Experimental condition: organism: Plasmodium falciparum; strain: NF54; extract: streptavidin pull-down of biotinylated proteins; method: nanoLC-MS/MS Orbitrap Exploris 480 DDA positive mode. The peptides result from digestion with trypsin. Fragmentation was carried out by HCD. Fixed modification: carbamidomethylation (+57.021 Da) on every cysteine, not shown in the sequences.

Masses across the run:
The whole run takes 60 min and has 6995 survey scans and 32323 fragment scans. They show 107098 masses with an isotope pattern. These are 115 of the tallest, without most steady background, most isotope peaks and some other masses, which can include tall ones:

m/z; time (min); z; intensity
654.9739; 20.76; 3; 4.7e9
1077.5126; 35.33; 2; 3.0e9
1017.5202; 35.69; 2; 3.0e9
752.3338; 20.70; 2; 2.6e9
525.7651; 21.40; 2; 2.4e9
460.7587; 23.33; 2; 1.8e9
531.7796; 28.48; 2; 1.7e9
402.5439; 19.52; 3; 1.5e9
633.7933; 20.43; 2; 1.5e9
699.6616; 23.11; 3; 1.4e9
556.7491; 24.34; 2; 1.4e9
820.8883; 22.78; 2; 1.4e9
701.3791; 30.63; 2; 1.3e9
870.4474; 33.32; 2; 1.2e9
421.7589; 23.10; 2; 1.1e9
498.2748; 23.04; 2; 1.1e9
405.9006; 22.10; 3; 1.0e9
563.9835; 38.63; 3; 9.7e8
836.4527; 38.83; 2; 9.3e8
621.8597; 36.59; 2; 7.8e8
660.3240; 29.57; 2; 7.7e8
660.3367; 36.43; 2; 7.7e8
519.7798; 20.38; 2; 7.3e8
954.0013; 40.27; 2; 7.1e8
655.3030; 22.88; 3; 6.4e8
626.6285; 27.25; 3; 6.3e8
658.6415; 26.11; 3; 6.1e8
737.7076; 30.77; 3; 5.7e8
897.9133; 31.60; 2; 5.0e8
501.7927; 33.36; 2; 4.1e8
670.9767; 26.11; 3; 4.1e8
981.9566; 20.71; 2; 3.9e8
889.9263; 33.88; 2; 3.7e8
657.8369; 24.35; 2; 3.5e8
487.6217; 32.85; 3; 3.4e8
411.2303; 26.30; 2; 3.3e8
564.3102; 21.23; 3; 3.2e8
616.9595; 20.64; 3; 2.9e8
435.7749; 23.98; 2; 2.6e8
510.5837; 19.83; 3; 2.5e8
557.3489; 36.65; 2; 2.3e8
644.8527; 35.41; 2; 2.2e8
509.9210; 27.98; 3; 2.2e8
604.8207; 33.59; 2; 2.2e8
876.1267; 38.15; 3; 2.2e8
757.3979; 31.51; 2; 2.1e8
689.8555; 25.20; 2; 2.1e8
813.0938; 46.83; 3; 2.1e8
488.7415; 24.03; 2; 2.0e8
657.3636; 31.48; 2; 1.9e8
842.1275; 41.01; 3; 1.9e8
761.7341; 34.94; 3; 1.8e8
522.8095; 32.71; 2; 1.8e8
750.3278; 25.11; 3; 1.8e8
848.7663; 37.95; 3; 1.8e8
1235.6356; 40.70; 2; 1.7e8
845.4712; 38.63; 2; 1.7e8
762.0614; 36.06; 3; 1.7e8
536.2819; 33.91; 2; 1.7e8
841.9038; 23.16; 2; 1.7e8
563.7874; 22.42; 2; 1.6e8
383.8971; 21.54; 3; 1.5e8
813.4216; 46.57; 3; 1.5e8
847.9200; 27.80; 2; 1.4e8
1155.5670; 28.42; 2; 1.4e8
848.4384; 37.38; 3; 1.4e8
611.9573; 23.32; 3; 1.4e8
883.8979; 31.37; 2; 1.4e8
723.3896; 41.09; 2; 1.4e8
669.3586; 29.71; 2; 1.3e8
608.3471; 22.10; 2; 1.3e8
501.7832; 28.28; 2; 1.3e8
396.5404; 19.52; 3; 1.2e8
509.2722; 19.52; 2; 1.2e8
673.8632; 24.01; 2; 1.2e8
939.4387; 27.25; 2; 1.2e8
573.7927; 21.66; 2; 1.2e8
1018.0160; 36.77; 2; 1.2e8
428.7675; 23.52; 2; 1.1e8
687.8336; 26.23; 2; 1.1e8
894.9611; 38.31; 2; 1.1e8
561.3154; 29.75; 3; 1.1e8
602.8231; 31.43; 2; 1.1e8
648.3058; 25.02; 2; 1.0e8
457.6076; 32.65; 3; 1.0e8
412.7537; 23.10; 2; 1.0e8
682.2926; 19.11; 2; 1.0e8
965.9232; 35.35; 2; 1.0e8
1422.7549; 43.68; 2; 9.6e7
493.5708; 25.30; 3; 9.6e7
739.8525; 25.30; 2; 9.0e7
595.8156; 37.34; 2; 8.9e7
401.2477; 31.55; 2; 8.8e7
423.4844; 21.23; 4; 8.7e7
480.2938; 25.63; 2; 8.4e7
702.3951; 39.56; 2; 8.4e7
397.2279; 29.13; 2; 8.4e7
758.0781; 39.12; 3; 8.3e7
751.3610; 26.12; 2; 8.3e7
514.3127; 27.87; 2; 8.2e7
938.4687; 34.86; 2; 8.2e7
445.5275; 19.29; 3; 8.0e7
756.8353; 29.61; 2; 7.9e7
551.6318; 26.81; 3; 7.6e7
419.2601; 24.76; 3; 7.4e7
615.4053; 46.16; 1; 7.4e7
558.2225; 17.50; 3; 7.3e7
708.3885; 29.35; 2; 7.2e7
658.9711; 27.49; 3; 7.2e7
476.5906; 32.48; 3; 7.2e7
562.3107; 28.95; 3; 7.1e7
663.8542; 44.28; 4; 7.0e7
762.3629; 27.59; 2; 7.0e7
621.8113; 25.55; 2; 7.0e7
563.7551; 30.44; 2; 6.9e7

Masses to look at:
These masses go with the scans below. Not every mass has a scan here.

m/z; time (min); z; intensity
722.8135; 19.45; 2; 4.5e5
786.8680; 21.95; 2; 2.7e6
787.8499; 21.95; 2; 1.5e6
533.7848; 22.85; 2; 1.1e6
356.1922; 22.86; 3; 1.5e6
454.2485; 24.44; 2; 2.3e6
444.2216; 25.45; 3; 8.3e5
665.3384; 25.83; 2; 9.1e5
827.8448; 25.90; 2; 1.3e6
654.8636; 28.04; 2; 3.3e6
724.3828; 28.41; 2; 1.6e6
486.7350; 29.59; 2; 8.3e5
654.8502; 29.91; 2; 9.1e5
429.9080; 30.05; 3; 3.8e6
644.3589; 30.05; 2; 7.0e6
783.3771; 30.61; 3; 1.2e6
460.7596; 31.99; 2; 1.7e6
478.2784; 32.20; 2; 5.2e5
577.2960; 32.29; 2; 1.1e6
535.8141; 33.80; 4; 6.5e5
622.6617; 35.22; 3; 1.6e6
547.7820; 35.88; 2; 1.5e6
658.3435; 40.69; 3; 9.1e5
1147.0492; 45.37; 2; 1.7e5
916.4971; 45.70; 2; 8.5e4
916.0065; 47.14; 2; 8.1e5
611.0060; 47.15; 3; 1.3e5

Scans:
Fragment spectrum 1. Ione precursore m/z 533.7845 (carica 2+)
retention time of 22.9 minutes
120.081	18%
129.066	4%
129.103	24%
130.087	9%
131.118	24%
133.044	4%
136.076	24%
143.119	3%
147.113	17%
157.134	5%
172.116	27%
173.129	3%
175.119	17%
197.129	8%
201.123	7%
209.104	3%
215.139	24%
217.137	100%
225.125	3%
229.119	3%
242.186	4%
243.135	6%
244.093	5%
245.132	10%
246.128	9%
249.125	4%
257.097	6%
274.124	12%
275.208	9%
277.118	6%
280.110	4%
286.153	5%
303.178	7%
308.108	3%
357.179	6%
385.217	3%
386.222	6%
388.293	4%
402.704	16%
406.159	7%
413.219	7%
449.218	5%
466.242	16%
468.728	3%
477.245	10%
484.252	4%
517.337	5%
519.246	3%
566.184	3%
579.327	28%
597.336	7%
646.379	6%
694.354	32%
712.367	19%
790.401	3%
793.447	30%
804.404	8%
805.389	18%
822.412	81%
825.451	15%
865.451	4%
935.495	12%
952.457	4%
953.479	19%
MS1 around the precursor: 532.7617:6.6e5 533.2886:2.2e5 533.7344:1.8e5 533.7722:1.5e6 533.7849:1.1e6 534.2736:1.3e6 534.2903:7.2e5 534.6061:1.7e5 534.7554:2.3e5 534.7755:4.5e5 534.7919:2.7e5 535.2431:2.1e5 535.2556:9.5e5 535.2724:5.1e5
Interpretation: LCFEELKK (firm)
Fragment matches:
| m/z | ion |
|---|---|
| 793.447 | y6 |
| 129.103 | y1-H2O |
| 953.479 | y7 |
| 120.081 | imm(F) |
| 147.113 | y1 |
| 274.124 | b2 |
| 477.245 | y7^2 |
| 130.087 | y1-NH3 |
| 275.208 | y2 |
| 246.128 | a2 |
| 646.379 | y5 |
| 517.337 | y4 |
| 388.293 | y3 |
| 133.044 | imm(C(cam)) |
| 468.728 | y7-NH3^2 |

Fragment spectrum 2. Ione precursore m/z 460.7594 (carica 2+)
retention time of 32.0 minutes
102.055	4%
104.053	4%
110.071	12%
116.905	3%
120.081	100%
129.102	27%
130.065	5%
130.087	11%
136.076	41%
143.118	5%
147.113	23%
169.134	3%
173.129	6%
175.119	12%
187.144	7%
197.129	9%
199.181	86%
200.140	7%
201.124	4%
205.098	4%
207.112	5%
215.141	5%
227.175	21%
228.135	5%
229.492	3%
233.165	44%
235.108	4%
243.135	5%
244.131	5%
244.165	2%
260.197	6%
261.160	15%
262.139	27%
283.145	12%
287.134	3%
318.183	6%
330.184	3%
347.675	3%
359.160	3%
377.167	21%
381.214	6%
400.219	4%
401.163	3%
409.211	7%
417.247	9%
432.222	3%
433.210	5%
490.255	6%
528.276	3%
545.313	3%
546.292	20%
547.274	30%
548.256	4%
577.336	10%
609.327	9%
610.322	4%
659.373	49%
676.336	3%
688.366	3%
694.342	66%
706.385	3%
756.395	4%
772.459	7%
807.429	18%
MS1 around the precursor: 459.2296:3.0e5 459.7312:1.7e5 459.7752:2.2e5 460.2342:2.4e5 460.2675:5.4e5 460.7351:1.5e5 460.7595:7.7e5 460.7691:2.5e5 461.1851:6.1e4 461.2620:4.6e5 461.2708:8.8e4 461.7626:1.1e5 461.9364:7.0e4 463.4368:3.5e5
Interpretation: LLFGIDDK (firm)
Fragment matches:
| m/z | ion |
|---|---|
| 120.081 | imm(F) |
| 199.181 | a2 |
| 694.342 | y6 |
| 659.373 | b6 |
| 233.165 | int LF-CO |
| 547.274 | y5 |
| 129.102 | y1-H2O |
| 262.139 | y2 |
| 147.113 | y1 |
| 227.175 | b2 |
| 377.167 | y3 |
| 807.429 | y7 |
| 261.160 | int LF |
| 130.087 | y1-NH3 |
| 490.255 | y4 |
| 318.183 | int LFG |
| 244.131 | y2-H2O |
| 433.210 | int FGID |
| 756.395 | b7-H2O |
| 205.098 | int FG |
| 347.675 | y6^2 |
| 676.336 | y6-H2O |
| 359.160 | y3-H2O |

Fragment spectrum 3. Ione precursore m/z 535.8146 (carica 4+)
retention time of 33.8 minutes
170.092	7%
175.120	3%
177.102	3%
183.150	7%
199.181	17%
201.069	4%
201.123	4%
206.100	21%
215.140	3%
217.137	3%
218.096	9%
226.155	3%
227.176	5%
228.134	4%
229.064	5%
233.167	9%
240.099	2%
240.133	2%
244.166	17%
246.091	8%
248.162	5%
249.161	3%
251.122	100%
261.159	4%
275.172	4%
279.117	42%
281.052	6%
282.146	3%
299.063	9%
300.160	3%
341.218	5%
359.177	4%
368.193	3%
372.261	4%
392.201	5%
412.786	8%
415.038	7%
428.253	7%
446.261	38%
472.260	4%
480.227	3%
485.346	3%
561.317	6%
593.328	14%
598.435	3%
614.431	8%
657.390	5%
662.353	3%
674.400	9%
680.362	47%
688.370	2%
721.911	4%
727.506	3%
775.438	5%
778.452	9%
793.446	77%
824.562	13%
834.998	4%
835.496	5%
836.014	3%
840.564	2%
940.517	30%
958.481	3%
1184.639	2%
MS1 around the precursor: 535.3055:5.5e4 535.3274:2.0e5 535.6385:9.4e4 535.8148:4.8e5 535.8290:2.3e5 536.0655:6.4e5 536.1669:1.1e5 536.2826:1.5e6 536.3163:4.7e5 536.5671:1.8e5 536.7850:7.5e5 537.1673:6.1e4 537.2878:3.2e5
Interpretation: IINMILESEEKEILIKPK (firm)
Fragment matches:
| m/z | ion |
|---|---|
| 244.166 | y2 |
| 199.181 | a2 |
| 778.452 | y13^2 |
| 835.496 | y14^2 iso1 |
| 341.218 | b3 |
| 657.390 | y11^2 |
| 227.176 | b2 |
| 472.260 | b4 |
| 834.998 | y14^2 |
| 721.911 | y12^2 |
| 372.261 | y3 |
| 226.155 | y2-H2O |
| 598.435 | y5 |
| 485.346 | y4 |
| 840.564 | y7 |
Another precursor seems to contribute: MFLSFPTTK/2 at m/z 536.28, with y2 248.162, b2 279.117, b3 392.201, y4 446.261, y5 593.328, y6 680.362, y7 793.446, y8 940.517

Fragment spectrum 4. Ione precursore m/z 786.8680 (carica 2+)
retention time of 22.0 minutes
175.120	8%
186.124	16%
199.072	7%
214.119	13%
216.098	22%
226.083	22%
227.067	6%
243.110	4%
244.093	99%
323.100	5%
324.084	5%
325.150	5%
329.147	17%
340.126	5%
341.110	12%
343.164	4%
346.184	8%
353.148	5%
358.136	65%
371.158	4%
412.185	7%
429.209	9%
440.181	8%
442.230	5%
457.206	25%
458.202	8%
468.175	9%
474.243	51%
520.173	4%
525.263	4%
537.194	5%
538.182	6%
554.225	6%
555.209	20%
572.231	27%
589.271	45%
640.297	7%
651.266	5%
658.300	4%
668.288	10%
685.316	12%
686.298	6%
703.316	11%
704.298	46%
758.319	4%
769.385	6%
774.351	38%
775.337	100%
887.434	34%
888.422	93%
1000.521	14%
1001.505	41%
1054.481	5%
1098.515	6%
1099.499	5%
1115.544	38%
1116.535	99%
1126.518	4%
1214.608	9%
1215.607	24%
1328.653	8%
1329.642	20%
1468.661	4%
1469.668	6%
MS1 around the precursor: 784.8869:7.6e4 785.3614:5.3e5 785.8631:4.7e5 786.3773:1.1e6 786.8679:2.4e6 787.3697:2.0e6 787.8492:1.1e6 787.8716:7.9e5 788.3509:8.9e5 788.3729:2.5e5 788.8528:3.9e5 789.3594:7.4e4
Interpretation: none found

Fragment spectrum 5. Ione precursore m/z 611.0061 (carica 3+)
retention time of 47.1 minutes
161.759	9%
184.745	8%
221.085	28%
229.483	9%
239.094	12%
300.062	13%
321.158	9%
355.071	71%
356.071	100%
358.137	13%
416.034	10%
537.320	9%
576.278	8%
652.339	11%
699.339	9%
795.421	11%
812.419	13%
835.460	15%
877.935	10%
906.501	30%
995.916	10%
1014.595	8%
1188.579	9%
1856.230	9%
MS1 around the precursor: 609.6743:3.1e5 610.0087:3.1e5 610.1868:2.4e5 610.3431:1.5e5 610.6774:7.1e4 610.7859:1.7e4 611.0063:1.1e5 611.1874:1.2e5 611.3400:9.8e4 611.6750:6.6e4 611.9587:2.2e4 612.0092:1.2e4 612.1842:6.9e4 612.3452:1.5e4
Interpretation: DNQILDLIASNNFILK (good)
Fragment matches:
| m/z | ion |
|---|---|
| 906.501 | y8 |
| 835.460 | y7 |
| 812.419 | b7 |
| 358.137 | b3 |
| 699.339 | b6 |

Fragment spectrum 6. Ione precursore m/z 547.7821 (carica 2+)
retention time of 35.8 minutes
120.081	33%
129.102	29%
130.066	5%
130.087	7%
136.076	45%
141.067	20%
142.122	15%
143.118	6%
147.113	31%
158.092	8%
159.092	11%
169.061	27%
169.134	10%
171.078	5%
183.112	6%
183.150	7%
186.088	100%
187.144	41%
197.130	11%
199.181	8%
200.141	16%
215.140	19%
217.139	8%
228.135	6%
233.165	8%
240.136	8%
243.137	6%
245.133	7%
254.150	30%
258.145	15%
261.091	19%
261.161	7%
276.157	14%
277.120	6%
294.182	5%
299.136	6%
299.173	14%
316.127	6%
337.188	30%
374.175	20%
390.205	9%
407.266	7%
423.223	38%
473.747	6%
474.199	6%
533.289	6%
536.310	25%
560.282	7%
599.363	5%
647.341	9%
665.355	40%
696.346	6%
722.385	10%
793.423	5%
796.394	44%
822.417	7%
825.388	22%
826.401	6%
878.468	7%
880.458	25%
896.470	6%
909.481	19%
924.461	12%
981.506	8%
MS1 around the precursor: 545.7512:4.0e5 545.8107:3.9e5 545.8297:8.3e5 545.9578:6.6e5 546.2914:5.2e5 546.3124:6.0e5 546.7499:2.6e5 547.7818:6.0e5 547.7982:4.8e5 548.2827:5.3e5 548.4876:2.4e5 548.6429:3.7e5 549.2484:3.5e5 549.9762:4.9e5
Interpretation: ANLMEIFEK (firm)
Fragment matches:
| m/z | ion |
|---|---|
| 186.088 | b2 |
| 796.394 | y6 |
| 665.355 | y5 |
| 423.223 | y3 |
| 120.081 | imm(F) |
| 147.113 | y1 |
| 129.102 | y1-H2O |
| 169.061 | b2-NH3 |
| 536.310 | y4 |
| 374.175 | int LME |
| 909.481 | y7 |
| 261.091 | int ME |
| 200.141 | int NL-CO |
| 258.145 | y2-H2O |
| 299.173 | b3 |
| 276.157 | y2 |
| 647.341 | y5-H2O |
| 390.205 | int EIF |
| 217.139 | int LM-CO |
| 233.165 | int IF-CO |
| 158.092 | a2 |
| 130.087 | y1-NH3 |
| 245.133 | int LM |
| 261.161 | int IF |
| 277.120 | int FE |
| 243.137 | int EI |
| 228.135 | int NL |
Another precursor seems to contribute: LTSAWELFK/2 at m/z 547.80, with b2 215.140, y2 294.182, y3 407.266, y6 793.423, y7 880.458, y8 981.506

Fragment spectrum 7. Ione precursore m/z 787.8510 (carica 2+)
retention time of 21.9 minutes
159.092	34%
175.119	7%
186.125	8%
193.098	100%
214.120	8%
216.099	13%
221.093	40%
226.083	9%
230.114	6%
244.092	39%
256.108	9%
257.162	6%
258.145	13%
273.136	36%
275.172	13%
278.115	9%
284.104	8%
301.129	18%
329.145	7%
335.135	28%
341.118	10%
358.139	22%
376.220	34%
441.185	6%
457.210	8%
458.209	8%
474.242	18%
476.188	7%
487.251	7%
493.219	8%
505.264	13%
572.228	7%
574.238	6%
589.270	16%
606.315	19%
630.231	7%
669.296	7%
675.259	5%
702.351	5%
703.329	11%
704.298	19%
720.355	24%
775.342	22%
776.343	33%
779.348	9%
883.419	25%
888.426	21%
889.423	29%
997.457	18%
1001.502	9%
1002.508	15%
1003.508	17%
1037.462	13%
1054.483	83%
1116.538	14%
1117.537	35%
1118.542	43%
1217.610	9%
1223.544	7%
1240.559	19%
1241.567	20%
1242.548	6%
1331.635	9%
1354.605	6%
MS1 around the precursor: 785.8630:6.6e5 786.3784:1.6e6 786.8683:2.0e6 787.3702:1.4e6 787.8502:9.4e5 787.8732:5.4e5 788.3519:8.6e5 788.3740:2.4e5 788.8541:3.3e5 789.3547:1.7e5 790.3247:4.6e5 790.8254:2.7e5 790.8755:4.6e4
Interpretation: GYNWGNYNTETQK (firm)
Fragment matches:
| m/z | ion |
|---|---|
| 193.098 | a2 |
| 1054.483 | y9 |
| 221.093 | b2 |
| 273.136 | int NW-CO |
| 376.220 | y3 |
| 159.092 | imm(W) |
| 335.135 | b3 |
| 883.419 | y7 |
| 720.355 | y6 |
| 1241.567 | y10 iso1 |
| 1240.559 | y10 |
| 606.315 | y5 |
| 997.457 | y8 |
| 301.129 | int NW |
| 216.099 | int NT |
| 275.172 | y2 |
| 258.145 | y2-NH3 |
| 1037.462 | y9-NH3 |
| 505.264 | y4 |
| 703.329 | y6-NH3 |
| 278.115 | int YN |
| 669.296 | y11-NH3^2 |
| 1223.544 | y10-NH3 |
| 487.251 | y4-H2O |
| 230.114 | int TQ |
| 1354.605 | y11 |
| 257.162 | y2-H2O |
| 702.351 | y6-H2O |
| 675.259 | b6-NH3 |
Another precursor seems to contribute: NENVDIIANDQGNR/2 at m/z 786.38, with y1 175.119, b2 244.092, b3 358.139, y4 474.242, b5 572.228, y5 589.270

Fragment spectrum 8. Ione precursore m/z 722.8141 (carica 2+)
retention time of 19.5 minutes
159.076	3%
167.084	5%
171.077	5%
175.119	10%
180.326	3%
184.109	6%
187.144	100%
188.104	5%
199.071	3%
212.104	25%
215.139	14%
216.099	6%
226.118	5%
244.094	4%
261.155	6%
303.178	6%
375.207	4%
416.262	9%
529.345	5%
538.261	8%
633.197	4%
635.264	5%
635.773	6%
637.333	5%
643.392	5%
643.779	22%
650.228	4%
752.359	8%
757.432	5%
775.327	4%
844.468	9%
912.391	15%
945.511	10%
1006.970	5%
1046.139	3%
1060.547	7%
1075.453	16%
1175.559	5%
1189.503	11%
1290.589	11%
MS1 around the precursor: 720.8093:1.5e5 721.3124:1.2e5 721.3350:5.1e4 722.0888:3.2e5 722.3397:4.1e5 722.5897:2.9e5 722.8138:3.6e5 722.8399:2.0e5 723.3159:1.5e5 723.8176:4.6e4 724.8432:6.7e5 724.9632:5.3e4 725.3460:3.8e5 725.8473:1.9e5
Interpretation: not identified

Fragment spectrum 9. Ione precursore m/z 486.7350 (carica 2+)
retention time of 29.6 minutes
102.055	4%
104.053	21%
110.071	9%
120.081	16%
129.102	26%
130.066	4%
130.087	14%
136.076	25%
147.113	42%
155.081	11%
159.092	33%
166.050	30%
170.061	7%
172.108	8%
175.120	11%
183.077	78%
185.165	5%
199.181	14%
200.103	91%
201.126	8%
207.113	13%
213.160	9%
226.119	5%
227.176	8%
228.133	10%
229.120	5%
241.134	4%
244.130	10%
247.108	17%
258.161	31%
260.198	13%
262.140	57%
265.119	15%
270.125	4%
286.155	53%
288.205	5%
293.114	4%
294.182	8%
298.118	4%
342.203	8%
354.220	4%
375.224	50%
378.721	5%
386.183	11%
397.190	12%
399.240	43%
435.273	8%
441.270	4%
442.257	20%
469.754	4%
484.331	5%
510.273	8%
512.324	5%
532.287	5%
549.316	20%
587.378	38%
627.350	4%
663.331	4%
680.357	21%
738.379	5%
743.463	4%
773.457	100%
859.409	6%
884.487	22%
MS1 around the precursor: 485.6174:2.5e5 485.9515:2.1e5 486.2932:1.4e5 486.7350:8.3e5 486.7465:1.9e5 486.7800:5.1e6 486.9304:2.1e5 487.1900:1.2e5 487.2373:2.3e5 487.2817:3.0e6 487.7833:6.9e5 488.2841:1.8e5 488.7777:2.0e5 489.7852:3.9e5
Interpretation: EYMNFLR (good)
Fragment matches:
| m/z | ion |
|---|---|
| 136.076 | imm(Y) |
| 104.053 | imm(M) |
| 680.357 | y5 |
| 549.316 | y4 |
| 120.081 | imm(F) |
| 265.119 | a2 |
| 175.120 | y1 |
| 435.273 | y3 |
| 532.287 | y4-NH3 |
| 288.205 | y2 |
| 663.331 | y5-NH3 |
| 293.114 | b2 |
| 102.055 | a1 |

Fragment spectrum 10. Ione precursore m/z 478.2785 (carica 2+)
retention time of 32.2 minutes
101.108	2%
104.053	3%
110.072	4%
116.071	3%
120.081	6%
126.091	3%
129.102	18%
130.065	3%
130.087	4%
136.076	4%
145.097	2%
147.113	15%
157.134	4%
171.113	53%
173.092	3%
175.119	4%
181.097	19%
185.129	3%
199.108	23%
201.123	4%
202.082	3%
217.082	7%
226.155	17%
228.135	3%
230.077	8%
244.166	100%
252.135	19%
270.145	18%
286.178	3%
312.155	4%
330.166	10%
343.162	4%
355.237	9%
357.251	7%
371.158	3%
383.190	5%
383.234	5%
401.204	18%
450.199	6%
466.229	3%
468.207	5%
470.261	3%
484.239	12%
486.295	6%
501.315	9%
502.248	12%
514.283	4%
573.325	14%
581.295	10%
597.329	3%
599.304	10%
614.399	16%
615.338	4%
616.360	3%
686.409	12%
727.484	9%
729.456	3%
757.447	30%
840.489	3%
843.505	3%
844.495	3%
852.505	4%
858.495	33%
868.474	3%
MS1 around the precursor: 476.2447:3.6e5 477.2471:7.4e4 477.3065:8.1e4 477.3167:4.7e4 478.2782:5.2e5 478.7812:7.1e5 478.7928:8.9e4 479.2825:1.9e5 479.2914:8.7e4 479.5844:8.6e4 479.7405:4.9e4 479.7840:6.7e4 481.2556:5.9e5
Interpretation: NLELIEPK (fair) or NLELEIPK (speculative) or NLLEIEPK (speculative)
Two adjacent residues could be the other way round.
Fragment matches, taking the likeliest candidate:
| m/z | ion |
|---|---|
| 244.166 | y2 |
| 129.102 | y1-H2O |
| 226.155 | y2-H2O |
| 147.113 | y1 |
| 486.295 | y4 |
| 130.087 | y1-NH3 |
| 228.135 | b2 |
| 470.261 | b4 |
| 101.108 | imm(K) |

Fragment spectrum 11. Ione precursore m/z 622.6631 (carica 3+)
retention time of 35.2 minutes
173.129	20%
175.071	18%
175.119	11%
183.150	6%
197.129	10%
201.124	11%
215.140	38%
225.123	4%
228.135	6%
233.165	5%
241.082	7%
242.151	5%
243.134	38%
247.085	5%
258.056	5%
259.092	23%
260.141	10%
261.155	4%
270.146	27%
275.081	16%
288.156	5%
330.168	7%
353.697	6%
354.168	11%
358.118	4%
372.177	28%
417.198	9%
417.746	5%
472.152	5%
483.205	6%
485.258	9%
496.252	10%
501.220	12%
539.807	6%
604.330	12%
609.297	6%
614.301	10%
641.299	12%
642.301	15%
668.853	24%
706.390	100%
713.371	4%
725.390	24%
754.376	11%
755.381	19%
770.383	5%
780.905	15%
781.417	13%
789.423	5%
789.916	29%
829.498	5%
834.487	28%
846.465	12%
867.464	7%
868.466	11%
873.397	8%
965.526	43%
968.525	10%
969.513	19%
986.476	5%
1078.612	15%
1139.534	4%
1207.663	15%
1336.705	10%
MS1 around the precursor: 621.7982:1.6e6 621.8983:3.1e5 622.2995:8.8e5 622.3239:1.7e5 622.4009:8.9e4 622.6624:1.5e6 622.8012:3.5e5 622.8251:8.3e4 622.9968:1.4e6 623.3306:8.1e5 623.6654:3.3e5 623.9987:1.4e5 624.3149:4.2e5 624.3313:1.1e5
Interpretation: SSIEIEEIMKPIYASR (firm)
Fragment matches:
| m/z | ion |
|---|---|
| 706.390 | y6 |
| 965.526 | y8 |
| 243.134 | int IE |
| 215.140 | int IE-CO |
| 789.916 | y13^2 |
| 372.177 | int EIE |
| 834.487 | y7 |
| 270.146 | b3-H2O |
| 668.853 | y11^2 |
| 725.390 | y12^2 |
| 259.092 | int EE |
| 173.129 | int SI-CO |
| 175.071 | b2 |
| 780.905 | y13-H2O^2 |
| 1207.663 | y10 |
| 1078.612 | y9 |
| 604.330 | y10^2 |
| 846.465 | y14^2 |
| 501.220 | int EIEE |
| 354.168 | int EIE-H2O |
| 175.119 | y1 |
| 201.124 | int SI |
| 496.252 | y4 |
| 1336.705 | y11 |
| 417.198 | b4 |
| 485.258 | int IEIE |
| 241.082 | int EE-H2O |
| 330.168 | int SIE |
| 353.697 | y6^2 |
| 539.807 | y9^2 |
| 417.746 | y7^2 |
| 288.156 | b3 |
| 225.123 | int IE-H2O |

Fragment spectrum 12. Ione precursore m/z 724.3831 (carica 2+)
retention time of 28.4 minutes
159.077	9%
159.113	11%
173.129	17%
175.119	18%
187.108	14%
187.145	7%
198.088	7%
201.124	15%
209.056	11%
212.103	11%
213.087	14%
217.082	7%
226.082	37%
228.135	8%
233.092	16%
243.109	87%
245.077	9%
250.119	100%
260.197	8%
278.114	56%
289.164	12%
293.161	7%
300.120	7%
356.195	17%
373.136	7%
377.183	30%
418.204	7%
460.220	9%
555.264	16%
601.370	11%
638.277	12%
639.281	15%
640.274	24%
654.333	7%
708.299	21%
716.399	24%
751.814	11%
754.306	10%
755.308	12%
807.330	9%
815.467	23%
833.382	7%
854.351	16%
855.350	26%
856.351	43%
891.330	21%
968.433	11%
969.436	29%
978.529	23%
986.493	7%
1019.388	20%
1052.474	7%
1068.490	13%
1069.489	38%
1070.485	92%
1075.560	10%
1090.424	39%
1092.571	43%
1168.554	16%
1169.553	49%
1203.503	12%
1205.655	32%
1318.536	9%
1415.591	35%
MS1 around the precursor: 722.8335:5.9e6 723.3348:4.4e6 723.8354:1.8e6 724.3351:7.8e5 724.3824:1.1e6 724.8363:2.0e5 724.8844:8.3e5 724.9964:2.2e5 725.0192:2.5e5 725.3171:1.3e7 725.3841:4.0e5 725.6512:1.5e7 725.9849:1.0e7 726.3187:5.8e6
Interpretation: NQINYVDNNLLK (firm)
Fragment matches:
| m/z | ion |
|---|---|
| 243.109 | b2 |
| 1092.571 | y9 |
| 226.082 | b2-NH3 |
| 1205.655 | y10 |
| 716.399 | y6 |
| 978.529 | y8 |
| 815.467 | y7 |
| 356.195 | b3 |
| 601.370 | y5 |
| 260.197 | y2 |
Another precursor seems to contribute: NYVTITDSMMNR/2 at m/z 722.83, with y1 175.119, b2 278.114, y2 289.164, b3 377.183, y5 638.277, y7 854.351, y9 1068.490

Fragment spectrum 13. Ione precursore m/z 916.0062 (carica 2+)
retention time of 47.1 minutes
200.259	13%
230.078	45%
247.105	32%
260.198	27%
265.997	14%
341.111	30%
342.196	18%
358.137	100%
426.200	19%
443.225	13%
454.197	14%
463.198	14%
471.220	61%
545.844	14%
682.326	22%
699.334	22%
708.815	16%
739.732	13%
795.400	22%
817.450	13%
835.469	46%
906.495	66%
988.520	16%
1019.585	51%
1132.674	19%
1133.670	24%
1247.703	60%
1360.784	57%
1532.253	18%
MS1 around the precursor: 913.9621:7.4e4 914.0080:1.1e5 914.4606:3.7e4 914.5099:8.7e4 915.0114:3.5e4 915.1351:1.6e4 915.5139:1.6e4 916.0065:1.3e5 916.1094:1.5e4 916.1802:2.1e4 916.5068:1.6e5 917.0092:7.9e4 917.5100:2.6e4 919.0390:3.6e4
The same neutral mass as scan 5, in a different charge state and at about the same time. Shared peaks include that scan's b3, b6 and y7.
Interpretation: DNQILDLIASNNFILK (firm)
Fragment matches:
| m/z | ion |
|---|---|
| 358.137 | b3 |
| 471.220 | b4 |
| 1247.703 | y11 |
| 1360.784 | y12 |
| 1019.585 | y9 |
| 835.469 | y7 |
| 230.078 | b2 |
| 341.111 | b3-NH3 |
| 260.198 | y2 |
| 1133.670 | y10 iso1 |
| 699.334 | b6 |
| 1132.674 | y10 |
| 463.198 | int SNNF |
| 454.197 | b4-NH3 |
| 443.225 | a4 |

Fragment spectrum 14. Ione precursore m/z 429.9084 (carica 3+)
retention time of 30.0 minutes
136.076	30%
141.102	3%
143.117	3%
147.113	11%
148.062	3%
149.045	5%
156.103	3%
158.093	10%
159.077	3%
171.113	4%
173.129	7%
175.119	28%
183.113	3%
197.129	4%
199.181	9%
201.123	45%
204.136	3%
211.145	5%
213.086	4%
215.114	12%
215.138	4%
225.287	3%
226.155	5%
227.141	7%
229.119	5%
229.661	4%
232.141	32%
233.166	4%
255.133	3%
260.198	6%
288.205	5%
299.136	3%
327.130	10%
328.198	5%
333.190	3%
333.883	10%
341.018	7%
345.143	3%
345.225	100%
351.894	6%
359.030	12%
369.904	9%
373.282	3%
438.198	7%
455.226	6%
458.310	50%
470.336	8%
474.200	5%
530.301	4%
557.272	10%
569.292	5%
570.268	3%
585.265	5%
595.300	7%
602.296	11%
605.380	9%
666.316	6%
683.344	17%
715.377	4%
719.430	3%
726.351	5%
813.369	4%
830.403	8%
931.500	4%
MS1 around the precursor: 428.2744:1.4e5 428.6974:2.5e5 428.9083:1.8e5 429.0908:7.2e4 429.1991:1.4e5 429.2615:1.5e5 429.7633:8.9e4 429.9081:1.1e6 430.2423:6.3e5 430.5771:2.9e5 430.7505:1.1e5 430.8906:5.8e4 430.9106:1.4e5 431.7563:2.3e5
Interpretation: DIKPDNFLIGR (firm)
Fragment matches:
| m/z | ion |
|---|---|
| 345.225 | y3 |
| 458.310 | y4 |
| 201.123 | a2 |
| 232.141 | y2 |
| 175.119 | y1 |
| 683.344 | b6 |
| 215.114 | y2-NH3 |
| 327.130 | int PDN |
| 158.093 | y1-NH3 |
| 605.380 | y5 |
| 830.403 | b7 |
| 455.226 | int KPDN |
| 666.316 | b6-NH3 |
| 474.200 | int PDNF |
| 229.119 | b2 |
| 328.198 | y3-NH3 |
| 569.292 | b5 |
| 226.155 | int KP |
| 931.500 | y8 |
| 813.369 | b7-NH3 |
| 530.301 | y9^2 |
| 171.113 | int IG |
| 213.086 | int PD |
| 229.661 | y4^2 |
| 143.117 | int IG-CO |
| 719.430 | y6 |

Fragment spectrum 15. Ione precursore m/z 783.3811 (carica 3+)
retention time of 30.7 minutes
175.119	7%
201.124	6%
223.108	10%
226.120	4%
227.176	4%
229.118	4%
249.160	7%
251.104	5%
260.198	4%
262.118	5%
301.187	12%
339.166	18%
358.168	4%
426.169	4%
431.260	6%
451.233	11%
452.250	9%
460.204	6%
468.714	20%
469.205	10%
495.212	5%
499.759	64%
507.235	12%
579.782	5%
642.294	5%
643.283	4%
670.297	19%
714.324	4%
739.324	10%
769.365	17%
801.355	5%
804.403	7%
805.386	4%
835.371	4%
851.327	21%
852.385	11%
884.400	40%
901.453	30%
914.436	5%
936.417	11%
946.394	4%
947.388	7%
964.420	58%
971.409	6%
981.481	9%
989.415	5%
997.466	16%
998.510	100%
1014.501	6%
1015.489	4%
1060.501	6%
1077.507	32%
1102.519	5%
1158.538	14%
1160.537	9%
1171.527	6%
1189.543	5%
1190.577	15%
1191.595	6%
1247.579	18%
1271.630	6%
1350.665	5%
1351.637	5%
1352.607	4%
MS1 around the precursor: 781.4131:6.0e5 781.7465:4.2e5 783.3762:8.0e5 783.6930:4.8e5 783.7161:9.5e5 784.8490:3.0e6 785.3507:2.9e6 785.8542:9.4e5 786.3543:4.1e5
Interpretation: YSAYHDNIILCPPCNVGNIK (firm)
Fragment matches:
| m/z | ion |
|---|---|
| 998.510 | y9 |
| 499.759 | y9^2 |
| 964.420 | b8 |
| 1077.507 | b9 |
| 901.453 | y8 |
| 851.327 | b7 |
| 1190.577 | b10 |
| 1158.538 | y10 |
| 936.417 | a8 |
| 451.233 | y8^2 |
| 223.108 | a2 |
| 981.481 | y9-NH3 |
| 804.403 | y7 |
| 947.388 | b8-NH3 |
| 431.260 | y4 |
| 1271.630 | y11 |
| 579.782 | y10^2 |
| 251.104 | b2 |
| 227.176 | int II |
| 260.198 | y2 |
| 946.394 | b8-H2O |
| 426.169 | b7^2 |
Another precursor seems to contribute: DKDVNDSNTISYIDVYSMNR/3 at m/z 783.69, with y1 175.119, y4 507.235, y5 670.297, y6 769.365, y7 884.400, b9 989.415, y9 1160.537, b11 1189.543, y10 1247.579, b12 1352.607

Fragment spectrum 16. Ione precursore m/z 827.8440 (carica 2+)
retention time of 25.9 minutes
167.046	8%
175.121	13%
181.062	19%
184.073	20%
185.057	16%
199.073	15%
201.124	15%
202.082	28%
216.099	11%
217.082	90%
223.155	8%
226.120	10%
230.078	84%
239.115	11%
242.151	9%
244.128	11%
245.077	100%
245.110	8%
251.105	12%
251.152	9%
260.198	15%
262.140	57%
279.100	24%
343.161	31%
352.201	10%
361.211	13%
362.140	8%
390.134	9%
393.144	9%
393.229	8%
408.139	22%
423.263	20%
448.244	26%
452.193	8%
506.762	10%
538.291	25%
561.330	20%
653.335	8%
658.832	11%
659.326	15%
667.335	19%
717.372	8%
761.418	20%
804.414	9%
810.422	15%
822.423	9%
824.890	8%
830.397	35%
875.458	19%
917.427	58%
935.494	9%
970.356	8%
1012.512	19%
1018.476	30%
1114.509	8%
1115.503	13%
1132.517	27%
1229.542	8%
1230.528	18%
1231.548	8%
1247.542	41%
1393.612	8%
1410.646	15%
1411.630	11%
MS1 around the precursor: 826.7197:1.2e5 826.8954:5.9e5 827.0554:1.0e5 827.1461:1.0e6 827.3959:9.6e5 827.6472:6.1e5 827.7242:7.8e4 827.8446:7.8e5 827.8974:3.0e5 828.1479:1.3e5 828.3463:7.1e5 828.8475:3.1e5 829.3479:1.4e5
Interpretation: DEYDNTSYEDYIK (firm)
Fragment matches:
| m/z | ion |
|---|---|
| 245.077 | b2 |
| 217.082 | a2 |
| 917.427 | y7 |
| 1247.542 | y10 |
| 830.397 | y6 |
| 1018.476 | y8 |
| 1132.517 | y9 |
| 538.291 | y4 |
| 279.100 | int YD |
| 408.139 | b3 |
| 423.263 | y3 |
| 667.335 | y5 |
| 1230.528 | y10-NH3 |
| 260.198 | y2 |
| 1115.503 | y9-NH3 |
| 251.105 | int SY |
| 216.099 | int NT |
| 393.144 | int YDN |
| 390.134 | b3-H2O |
| 1229.542 | y10-H2O |
| 1114.509 | y9-H2O |
| 970.356 | b8-H2O |
Another precursor seems to contribute: NDIQTHIIHDELNNTQNYEHAQDISVDK/4 at m/z 826.90, with b2 230.078, y2 262.140, b3 343.161, y3 361.211, y4 448.244, y5 561.330, y7 804.414, b8 935.494, y9 1012.512

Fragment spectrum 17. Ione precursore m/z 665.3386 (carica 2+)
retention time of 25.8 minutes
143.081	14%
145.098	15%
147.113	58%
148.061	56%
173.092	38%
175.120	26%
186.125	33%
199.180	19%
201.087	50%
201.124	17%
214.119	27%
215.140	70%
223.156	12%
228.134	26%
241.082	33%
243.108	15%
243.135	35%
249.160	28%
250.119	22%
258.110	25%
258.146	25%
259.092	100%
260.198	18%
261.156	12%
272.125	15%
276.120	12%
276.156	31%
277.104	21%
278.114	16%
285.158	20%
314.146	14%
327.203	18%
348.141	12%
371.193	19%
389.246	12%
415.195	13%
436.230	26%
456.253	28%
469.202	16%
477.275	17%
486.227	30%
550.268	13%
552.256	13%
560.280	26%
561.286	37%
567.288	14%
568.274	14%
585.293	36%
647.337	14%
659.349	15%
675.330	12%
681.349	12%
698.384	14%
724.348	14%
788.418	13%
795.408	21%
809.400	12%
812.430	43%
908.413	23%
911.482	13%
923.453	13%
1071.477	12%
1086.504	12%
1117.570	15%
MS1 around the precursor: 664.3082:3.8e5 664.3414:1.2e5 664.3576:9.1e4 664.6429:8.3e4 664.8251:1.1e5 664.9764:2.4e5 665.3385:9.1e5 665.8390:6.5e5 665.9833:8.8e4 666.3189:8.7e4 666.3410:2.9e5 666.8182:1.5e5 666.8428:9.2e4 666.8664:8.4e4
Interpretation: TANQAVINVAAEE (firm)
Fragment matches:
| m/z | ion |
|---|---|
| 259.092 | y2-H2O |
| 148.061 | y1 |
| 812.430 | b8 |
| 173.092 | b2 |
| 585.293 | b6 |
| 486.227 | b5 |
| 277.104 | y2 |
| 795.408 | b8-NH3 |
| 285.158 | int NVA |
| 371.193 | int VAAE |
| 327.203 | int VIN |
| 469.202 | b5-NH3 |
| 272.125 | int AAE |
| 145.098 | a2 |
| 314.146 | int ANQ |
| 567.288 | b6-H2O |
| 698.384 | b7 |
| 568.274 | b6-NH3 |
| 415.195 | b4 |
| 348.141 | y3 |
| 681.349 | b7-NH3 |

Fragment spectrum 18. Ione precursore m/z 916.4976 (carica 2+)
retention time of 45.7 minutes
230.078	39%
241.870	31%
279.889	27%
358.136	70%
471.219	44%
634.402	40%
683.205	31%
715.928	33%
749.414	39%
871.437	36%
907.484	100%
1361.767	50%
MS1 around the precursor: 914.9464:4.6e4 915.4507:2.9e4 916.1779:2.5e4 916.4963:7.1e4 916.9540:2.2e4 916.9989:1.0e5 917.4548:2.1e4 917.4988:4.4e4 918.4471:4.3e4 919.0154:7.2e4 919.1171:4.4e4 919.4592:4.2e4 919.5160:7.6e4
Compared with scan 13, this peptide measures about 0.98 Da heavier. Shared peaks include that scan's b2, b3 and b4. Shifted by that mass: scan 13's y12 to 1361.767.
Interpretation: DNQILDLIASN[Deamidated]NFILK (tentative) or DNQILDLIASNN[Deamidated]FILK (speculative)
The doubt is over which residue is modified.
Fragment matches, taking the likeliest candidate:
| m/z | ion |
|---|---|
| 907.484 | y8 |
| 358.136 | b3 |
| 1361.767 | y12 |
| 471.219 | b4 |
| 634.402 | y5 |
| 749.414 | y6 |
| 230.078 | b2 |

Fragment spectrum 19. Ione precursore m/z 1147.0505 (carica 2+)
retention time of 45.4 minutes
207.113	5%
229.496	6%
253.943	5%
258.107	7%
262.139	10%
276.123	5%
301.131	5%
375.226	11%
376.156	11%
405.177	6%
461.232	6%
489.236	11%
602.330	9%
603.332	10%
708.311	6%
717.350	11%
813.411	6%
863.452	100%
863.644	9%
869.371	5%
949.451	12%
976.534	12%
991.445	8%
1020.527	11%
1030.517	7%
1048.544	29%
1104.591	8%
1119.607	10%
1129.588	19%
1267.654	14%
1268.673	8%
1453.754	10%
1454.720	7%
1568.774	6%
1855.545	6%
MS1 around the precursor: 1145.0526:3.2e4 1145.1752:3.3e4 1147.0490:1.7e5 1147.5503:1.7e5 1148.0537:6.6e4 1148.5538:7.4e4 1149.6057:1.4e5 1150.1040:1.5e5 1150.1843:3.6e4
Interpretation: TSSFMTANWYQIPYDILDK (firm)
Fragment matches:
| m/z | ion |
|---|---|
| 863.452 | y7 |
| 1267.654 | y10 |
| 976.534 | y8 |
| 375.226 | y3 |
| 489.236 | int IPYD |
| 717.350 | int PYDILD |
| 1453.754 | y11 |
| 262.139 | y2 |
| 603.332 | y5 |
| 1104.591 | y9 |
| 258.107 | b3-H2O |
| 405.177 | b4-H2O |
| 708.311 | b7-H2O |
| 301.131 | int NW |
| 276.123 | b3 |

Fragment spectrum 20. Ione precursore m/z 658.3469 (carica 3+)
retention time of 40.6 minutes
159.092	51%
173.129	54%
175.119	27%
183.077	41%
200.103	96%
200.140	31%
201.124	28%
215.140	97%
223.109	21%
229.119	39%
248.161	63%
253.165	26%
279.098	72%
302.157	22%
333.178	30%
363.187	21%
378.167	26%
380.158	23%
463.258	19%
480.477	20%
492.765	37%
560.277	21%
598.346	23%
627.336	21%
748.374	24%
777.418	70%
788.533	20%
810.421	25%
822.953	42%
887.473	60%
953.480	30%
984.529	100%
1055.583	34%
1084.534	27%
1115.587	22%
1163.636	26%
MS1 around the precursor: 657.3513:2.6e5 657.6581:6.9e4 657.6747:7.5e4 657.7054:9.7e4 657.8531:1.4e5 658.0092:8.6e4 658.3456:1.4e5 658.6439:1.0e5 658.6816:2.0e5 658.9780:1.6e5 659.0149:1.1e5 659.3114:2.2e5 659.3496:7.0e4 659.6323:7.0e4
Interpretation: AQELRPN[Deamidated]CLLGMLLDTK (good)
Fragment matches:
| m/z | ion |
|---|---|
| 200.103 | b2 |
| 777.418 | y7 |
| 248.161 | y2 |
| 887.473 | y15^2 |
| 822.953 | y14^2 |
| 183.077 | b2-NH3 |
| 1163.636 | y10 |
| 810.421 | b7 |
| 598.346 | b5 |
| 302.157 | int LGM |
| 363.187 | y3 |

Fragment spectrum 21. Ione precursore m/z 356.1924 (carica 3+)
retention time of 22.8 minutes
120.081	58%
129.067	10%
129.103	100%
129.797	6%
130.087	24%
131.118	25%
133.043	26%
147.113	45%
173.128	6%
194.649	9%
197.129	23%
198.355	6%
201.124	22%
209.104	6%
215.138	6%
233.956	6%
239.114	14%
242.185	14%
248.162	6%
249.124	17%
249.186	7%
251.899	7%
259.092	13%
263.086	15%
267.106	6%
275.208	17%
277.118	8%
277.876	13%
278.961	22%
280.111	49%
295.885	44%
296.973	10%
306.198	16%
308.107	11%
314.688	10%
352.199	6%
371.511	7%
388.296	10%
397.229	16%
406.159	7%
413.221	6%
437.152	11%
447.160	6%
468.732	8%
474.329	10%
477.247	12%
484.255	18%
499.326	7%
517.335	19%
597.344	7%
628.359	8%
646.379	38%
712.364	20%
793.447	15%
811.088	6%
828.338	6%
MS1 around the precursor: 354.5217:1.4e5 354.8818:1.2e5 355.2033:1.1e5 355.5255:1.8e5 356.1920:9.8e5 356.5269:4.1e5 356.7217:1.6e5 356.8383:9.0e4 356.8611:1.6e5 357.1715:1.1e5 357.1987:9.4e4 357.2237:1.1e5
Same neutral mass as scan 1, in a different charge state and at about the same time. Recurring here: that scan's y1, y2, y3, y4, y5, y6 and y7^2.
Interpretation: LCFEELKK (firm)
Fragment matches:
| m/z | ion |
|---|---|
| 129.103 | y1-H2O |
| 120.081 | imm(F) |
| 147.113 | y1 |
| 646.379 | y5 |
| 133.043 | imm(C(cam)) |
| 130.087 | y1-NH3 |
| 517.335 | y4 |
| 275.208 | y2 |
| 397.229 | y6^2 |
| 793.447 | y6 |
| 477.247 | y7^2 |
| 437.152 | int CFE |
| 314.688 | y5-H2O^2 |
| 388.296 | y3 |
| 194.649 | y3^2 |
| 468.732 | y7-NH3^2 |
| 499.326 | y4-H2O |
| 406.159 | int FEE |

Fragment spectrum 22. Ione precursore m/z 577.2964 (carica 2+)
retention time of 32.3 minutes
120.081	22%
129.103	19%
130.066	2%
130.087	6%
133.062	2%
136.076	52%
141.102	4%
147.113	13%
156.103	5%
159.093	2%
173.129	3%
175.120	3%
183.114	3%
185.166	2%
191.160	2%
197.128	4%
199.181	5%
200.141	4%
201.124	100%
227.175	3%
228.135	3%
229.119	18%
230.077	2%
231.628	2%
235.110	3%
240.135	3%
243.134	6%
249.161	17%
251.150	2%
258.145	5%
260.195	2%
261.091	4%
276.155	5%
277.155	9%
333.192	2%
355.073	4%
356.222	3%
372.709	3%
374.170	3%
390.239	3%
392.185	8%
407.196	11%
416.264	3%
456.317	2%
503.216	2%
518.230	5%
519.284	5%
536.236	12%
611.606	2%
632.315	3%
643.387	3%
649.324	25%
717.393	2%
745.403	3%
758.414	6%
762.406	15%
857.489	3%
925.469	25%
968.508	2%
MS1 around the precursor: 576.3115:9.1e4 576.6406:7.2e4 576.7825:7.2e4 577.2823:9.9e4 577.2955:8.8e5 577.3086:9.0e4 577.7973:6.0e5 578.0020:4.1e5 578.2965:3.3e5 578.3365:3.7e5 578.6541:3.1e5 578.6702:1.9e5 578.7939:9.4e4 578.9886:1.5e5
Interpretation: DIYIIEMEK (firm)
Fragment matches:
| m/z | ion |
|---|---|
| 201.124 | a2 |
| 136.076 | imm(Y) |
| 649.324 | y5 |
| 925.469 | y7 |
| 129.103 | y1-H2O |
| 229.119 | b2 |
| 249.161 | int IY-CO |
| 762.406 | y6 |
| 147.113 | y1 |
| 536.236 | y4 |
| 407.196 | y3 |
| 277.155 | int IY |
| 392.185 | b3 |
| 130.087 | y1-NH3 |
| 243.134 | int IE |
| 276.155 | y2 |
| 258.145 | y2-H2O |
| 518.230 | y4-H2O |
| 519.284 | int YIIE |
| 199.181 | int II-CO |
| 261.091 | int EM |
| 390.239 | int IYI |
| 374.170 | b3-H2O |
| 227.175 | int II |
| 503.216 | int IEME |

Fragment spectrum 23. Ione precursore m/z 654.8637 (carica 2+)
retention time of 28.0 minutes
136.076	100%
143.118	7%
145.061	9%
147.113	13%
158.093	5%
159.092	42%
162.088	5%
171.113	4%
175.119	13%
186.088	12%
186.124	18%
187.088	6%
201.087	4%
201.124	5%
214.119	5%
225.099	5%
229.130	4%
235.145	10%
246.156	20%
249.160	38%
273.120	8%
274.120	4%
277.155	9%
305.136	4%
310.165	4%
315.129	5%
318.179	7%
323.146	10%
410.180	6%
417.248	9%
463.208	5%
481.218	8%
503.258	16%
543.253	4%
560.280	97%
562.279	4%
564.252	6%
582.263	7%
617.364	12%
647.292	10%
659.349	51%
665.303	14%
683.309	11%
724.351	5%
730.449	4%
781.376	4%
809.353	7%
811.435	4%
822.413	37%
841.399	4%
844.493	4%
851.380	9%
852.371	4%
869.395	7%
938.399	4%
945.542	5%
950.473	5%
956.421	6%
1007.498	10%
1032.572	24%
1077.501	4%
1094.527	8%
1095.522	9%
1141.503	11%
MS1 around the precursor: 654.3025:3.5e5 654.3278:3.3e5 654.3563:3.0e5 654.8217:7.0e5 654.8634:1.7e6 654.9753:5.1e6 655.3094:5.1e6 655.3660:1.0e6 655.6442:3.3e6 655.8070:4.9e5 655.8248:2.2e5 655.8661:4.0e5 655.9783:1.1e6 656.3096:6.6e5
Interpretation: YLSTNISIVGNK (firm)
Fragment matches:
| m/z | ion |
|---|---|
| 136.076 | imm(Y) |
| 249.160 | a2 |
| 1032.572 | y10 |
| 147.113 | y1 |
| 617.364 | y6 |
| 277.155 | b2 |
| 417.248 | y4 |
| 318.179 | y3 |
| 945.542 | y9 |
| 844.493 | y8 |
| 730.449 | y7 |
Another precursor seems to contribute: NAHSATTWSGQYVGGAEAR/3 at m/z 654.98, with y1 175.119, b2 186.088, y2 246.156, b3 323.146, b4 410.180, b5 481.218, y5 503.258, y6 560.280, b6 582.263, y7 659.349, y8 822.413, b8 869.395, y9 950.473, b9 956.421, y10 1007.498, y11 1094.527, b11 1141.503

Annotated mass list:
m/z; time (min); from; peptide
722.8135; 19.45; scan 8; unassigned
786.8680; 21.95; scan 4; unassigned
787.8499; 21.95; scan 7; GYNWGNYNTETQK
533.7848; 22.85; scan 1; LCFEELKK
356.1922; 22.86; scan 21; LCFEELKK
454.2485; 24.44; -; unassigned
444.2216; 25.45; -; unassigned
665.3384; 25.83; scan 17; TANQAVINVAAEE
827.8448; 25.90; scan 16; DEYDNTSYEDYIK
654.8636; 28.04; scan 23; YLSTNISIVGNK
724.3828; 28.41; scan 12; NQINYVDNNLLK
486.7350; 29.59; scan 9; EYMNFLR
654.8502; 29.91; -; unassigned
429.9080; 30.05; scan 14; DIKPDNFLIGR
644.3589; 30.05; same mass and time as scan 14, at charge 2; DIKPDNFLIGR
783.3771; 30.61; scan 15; YSAYHDNIILCPPCNVGNIK
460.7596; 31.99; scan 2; LLFGIDDK
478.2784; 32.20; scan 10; NLELIEPK (uncertain)
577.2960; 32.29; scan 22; DIYIIEMEK
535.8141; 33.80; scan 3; IINMILESEEKEILIKPK
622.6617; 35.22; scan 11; SSIEIEEIMKPIYASR
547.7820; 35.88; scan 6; ANLMEIFEK
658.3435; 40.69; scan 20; AQELRPN[Deamidated]CLLGMLLDTK
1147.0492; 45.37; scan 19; TSSFMTANWYQIPYDILDK
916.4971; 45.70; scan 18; DNQILDLIASN[Deamidated]NFILK (site uncertain)
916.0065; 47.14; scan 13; DNQILDLIASNNFILK
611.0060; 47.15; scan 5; DNQILDLIASNNFILK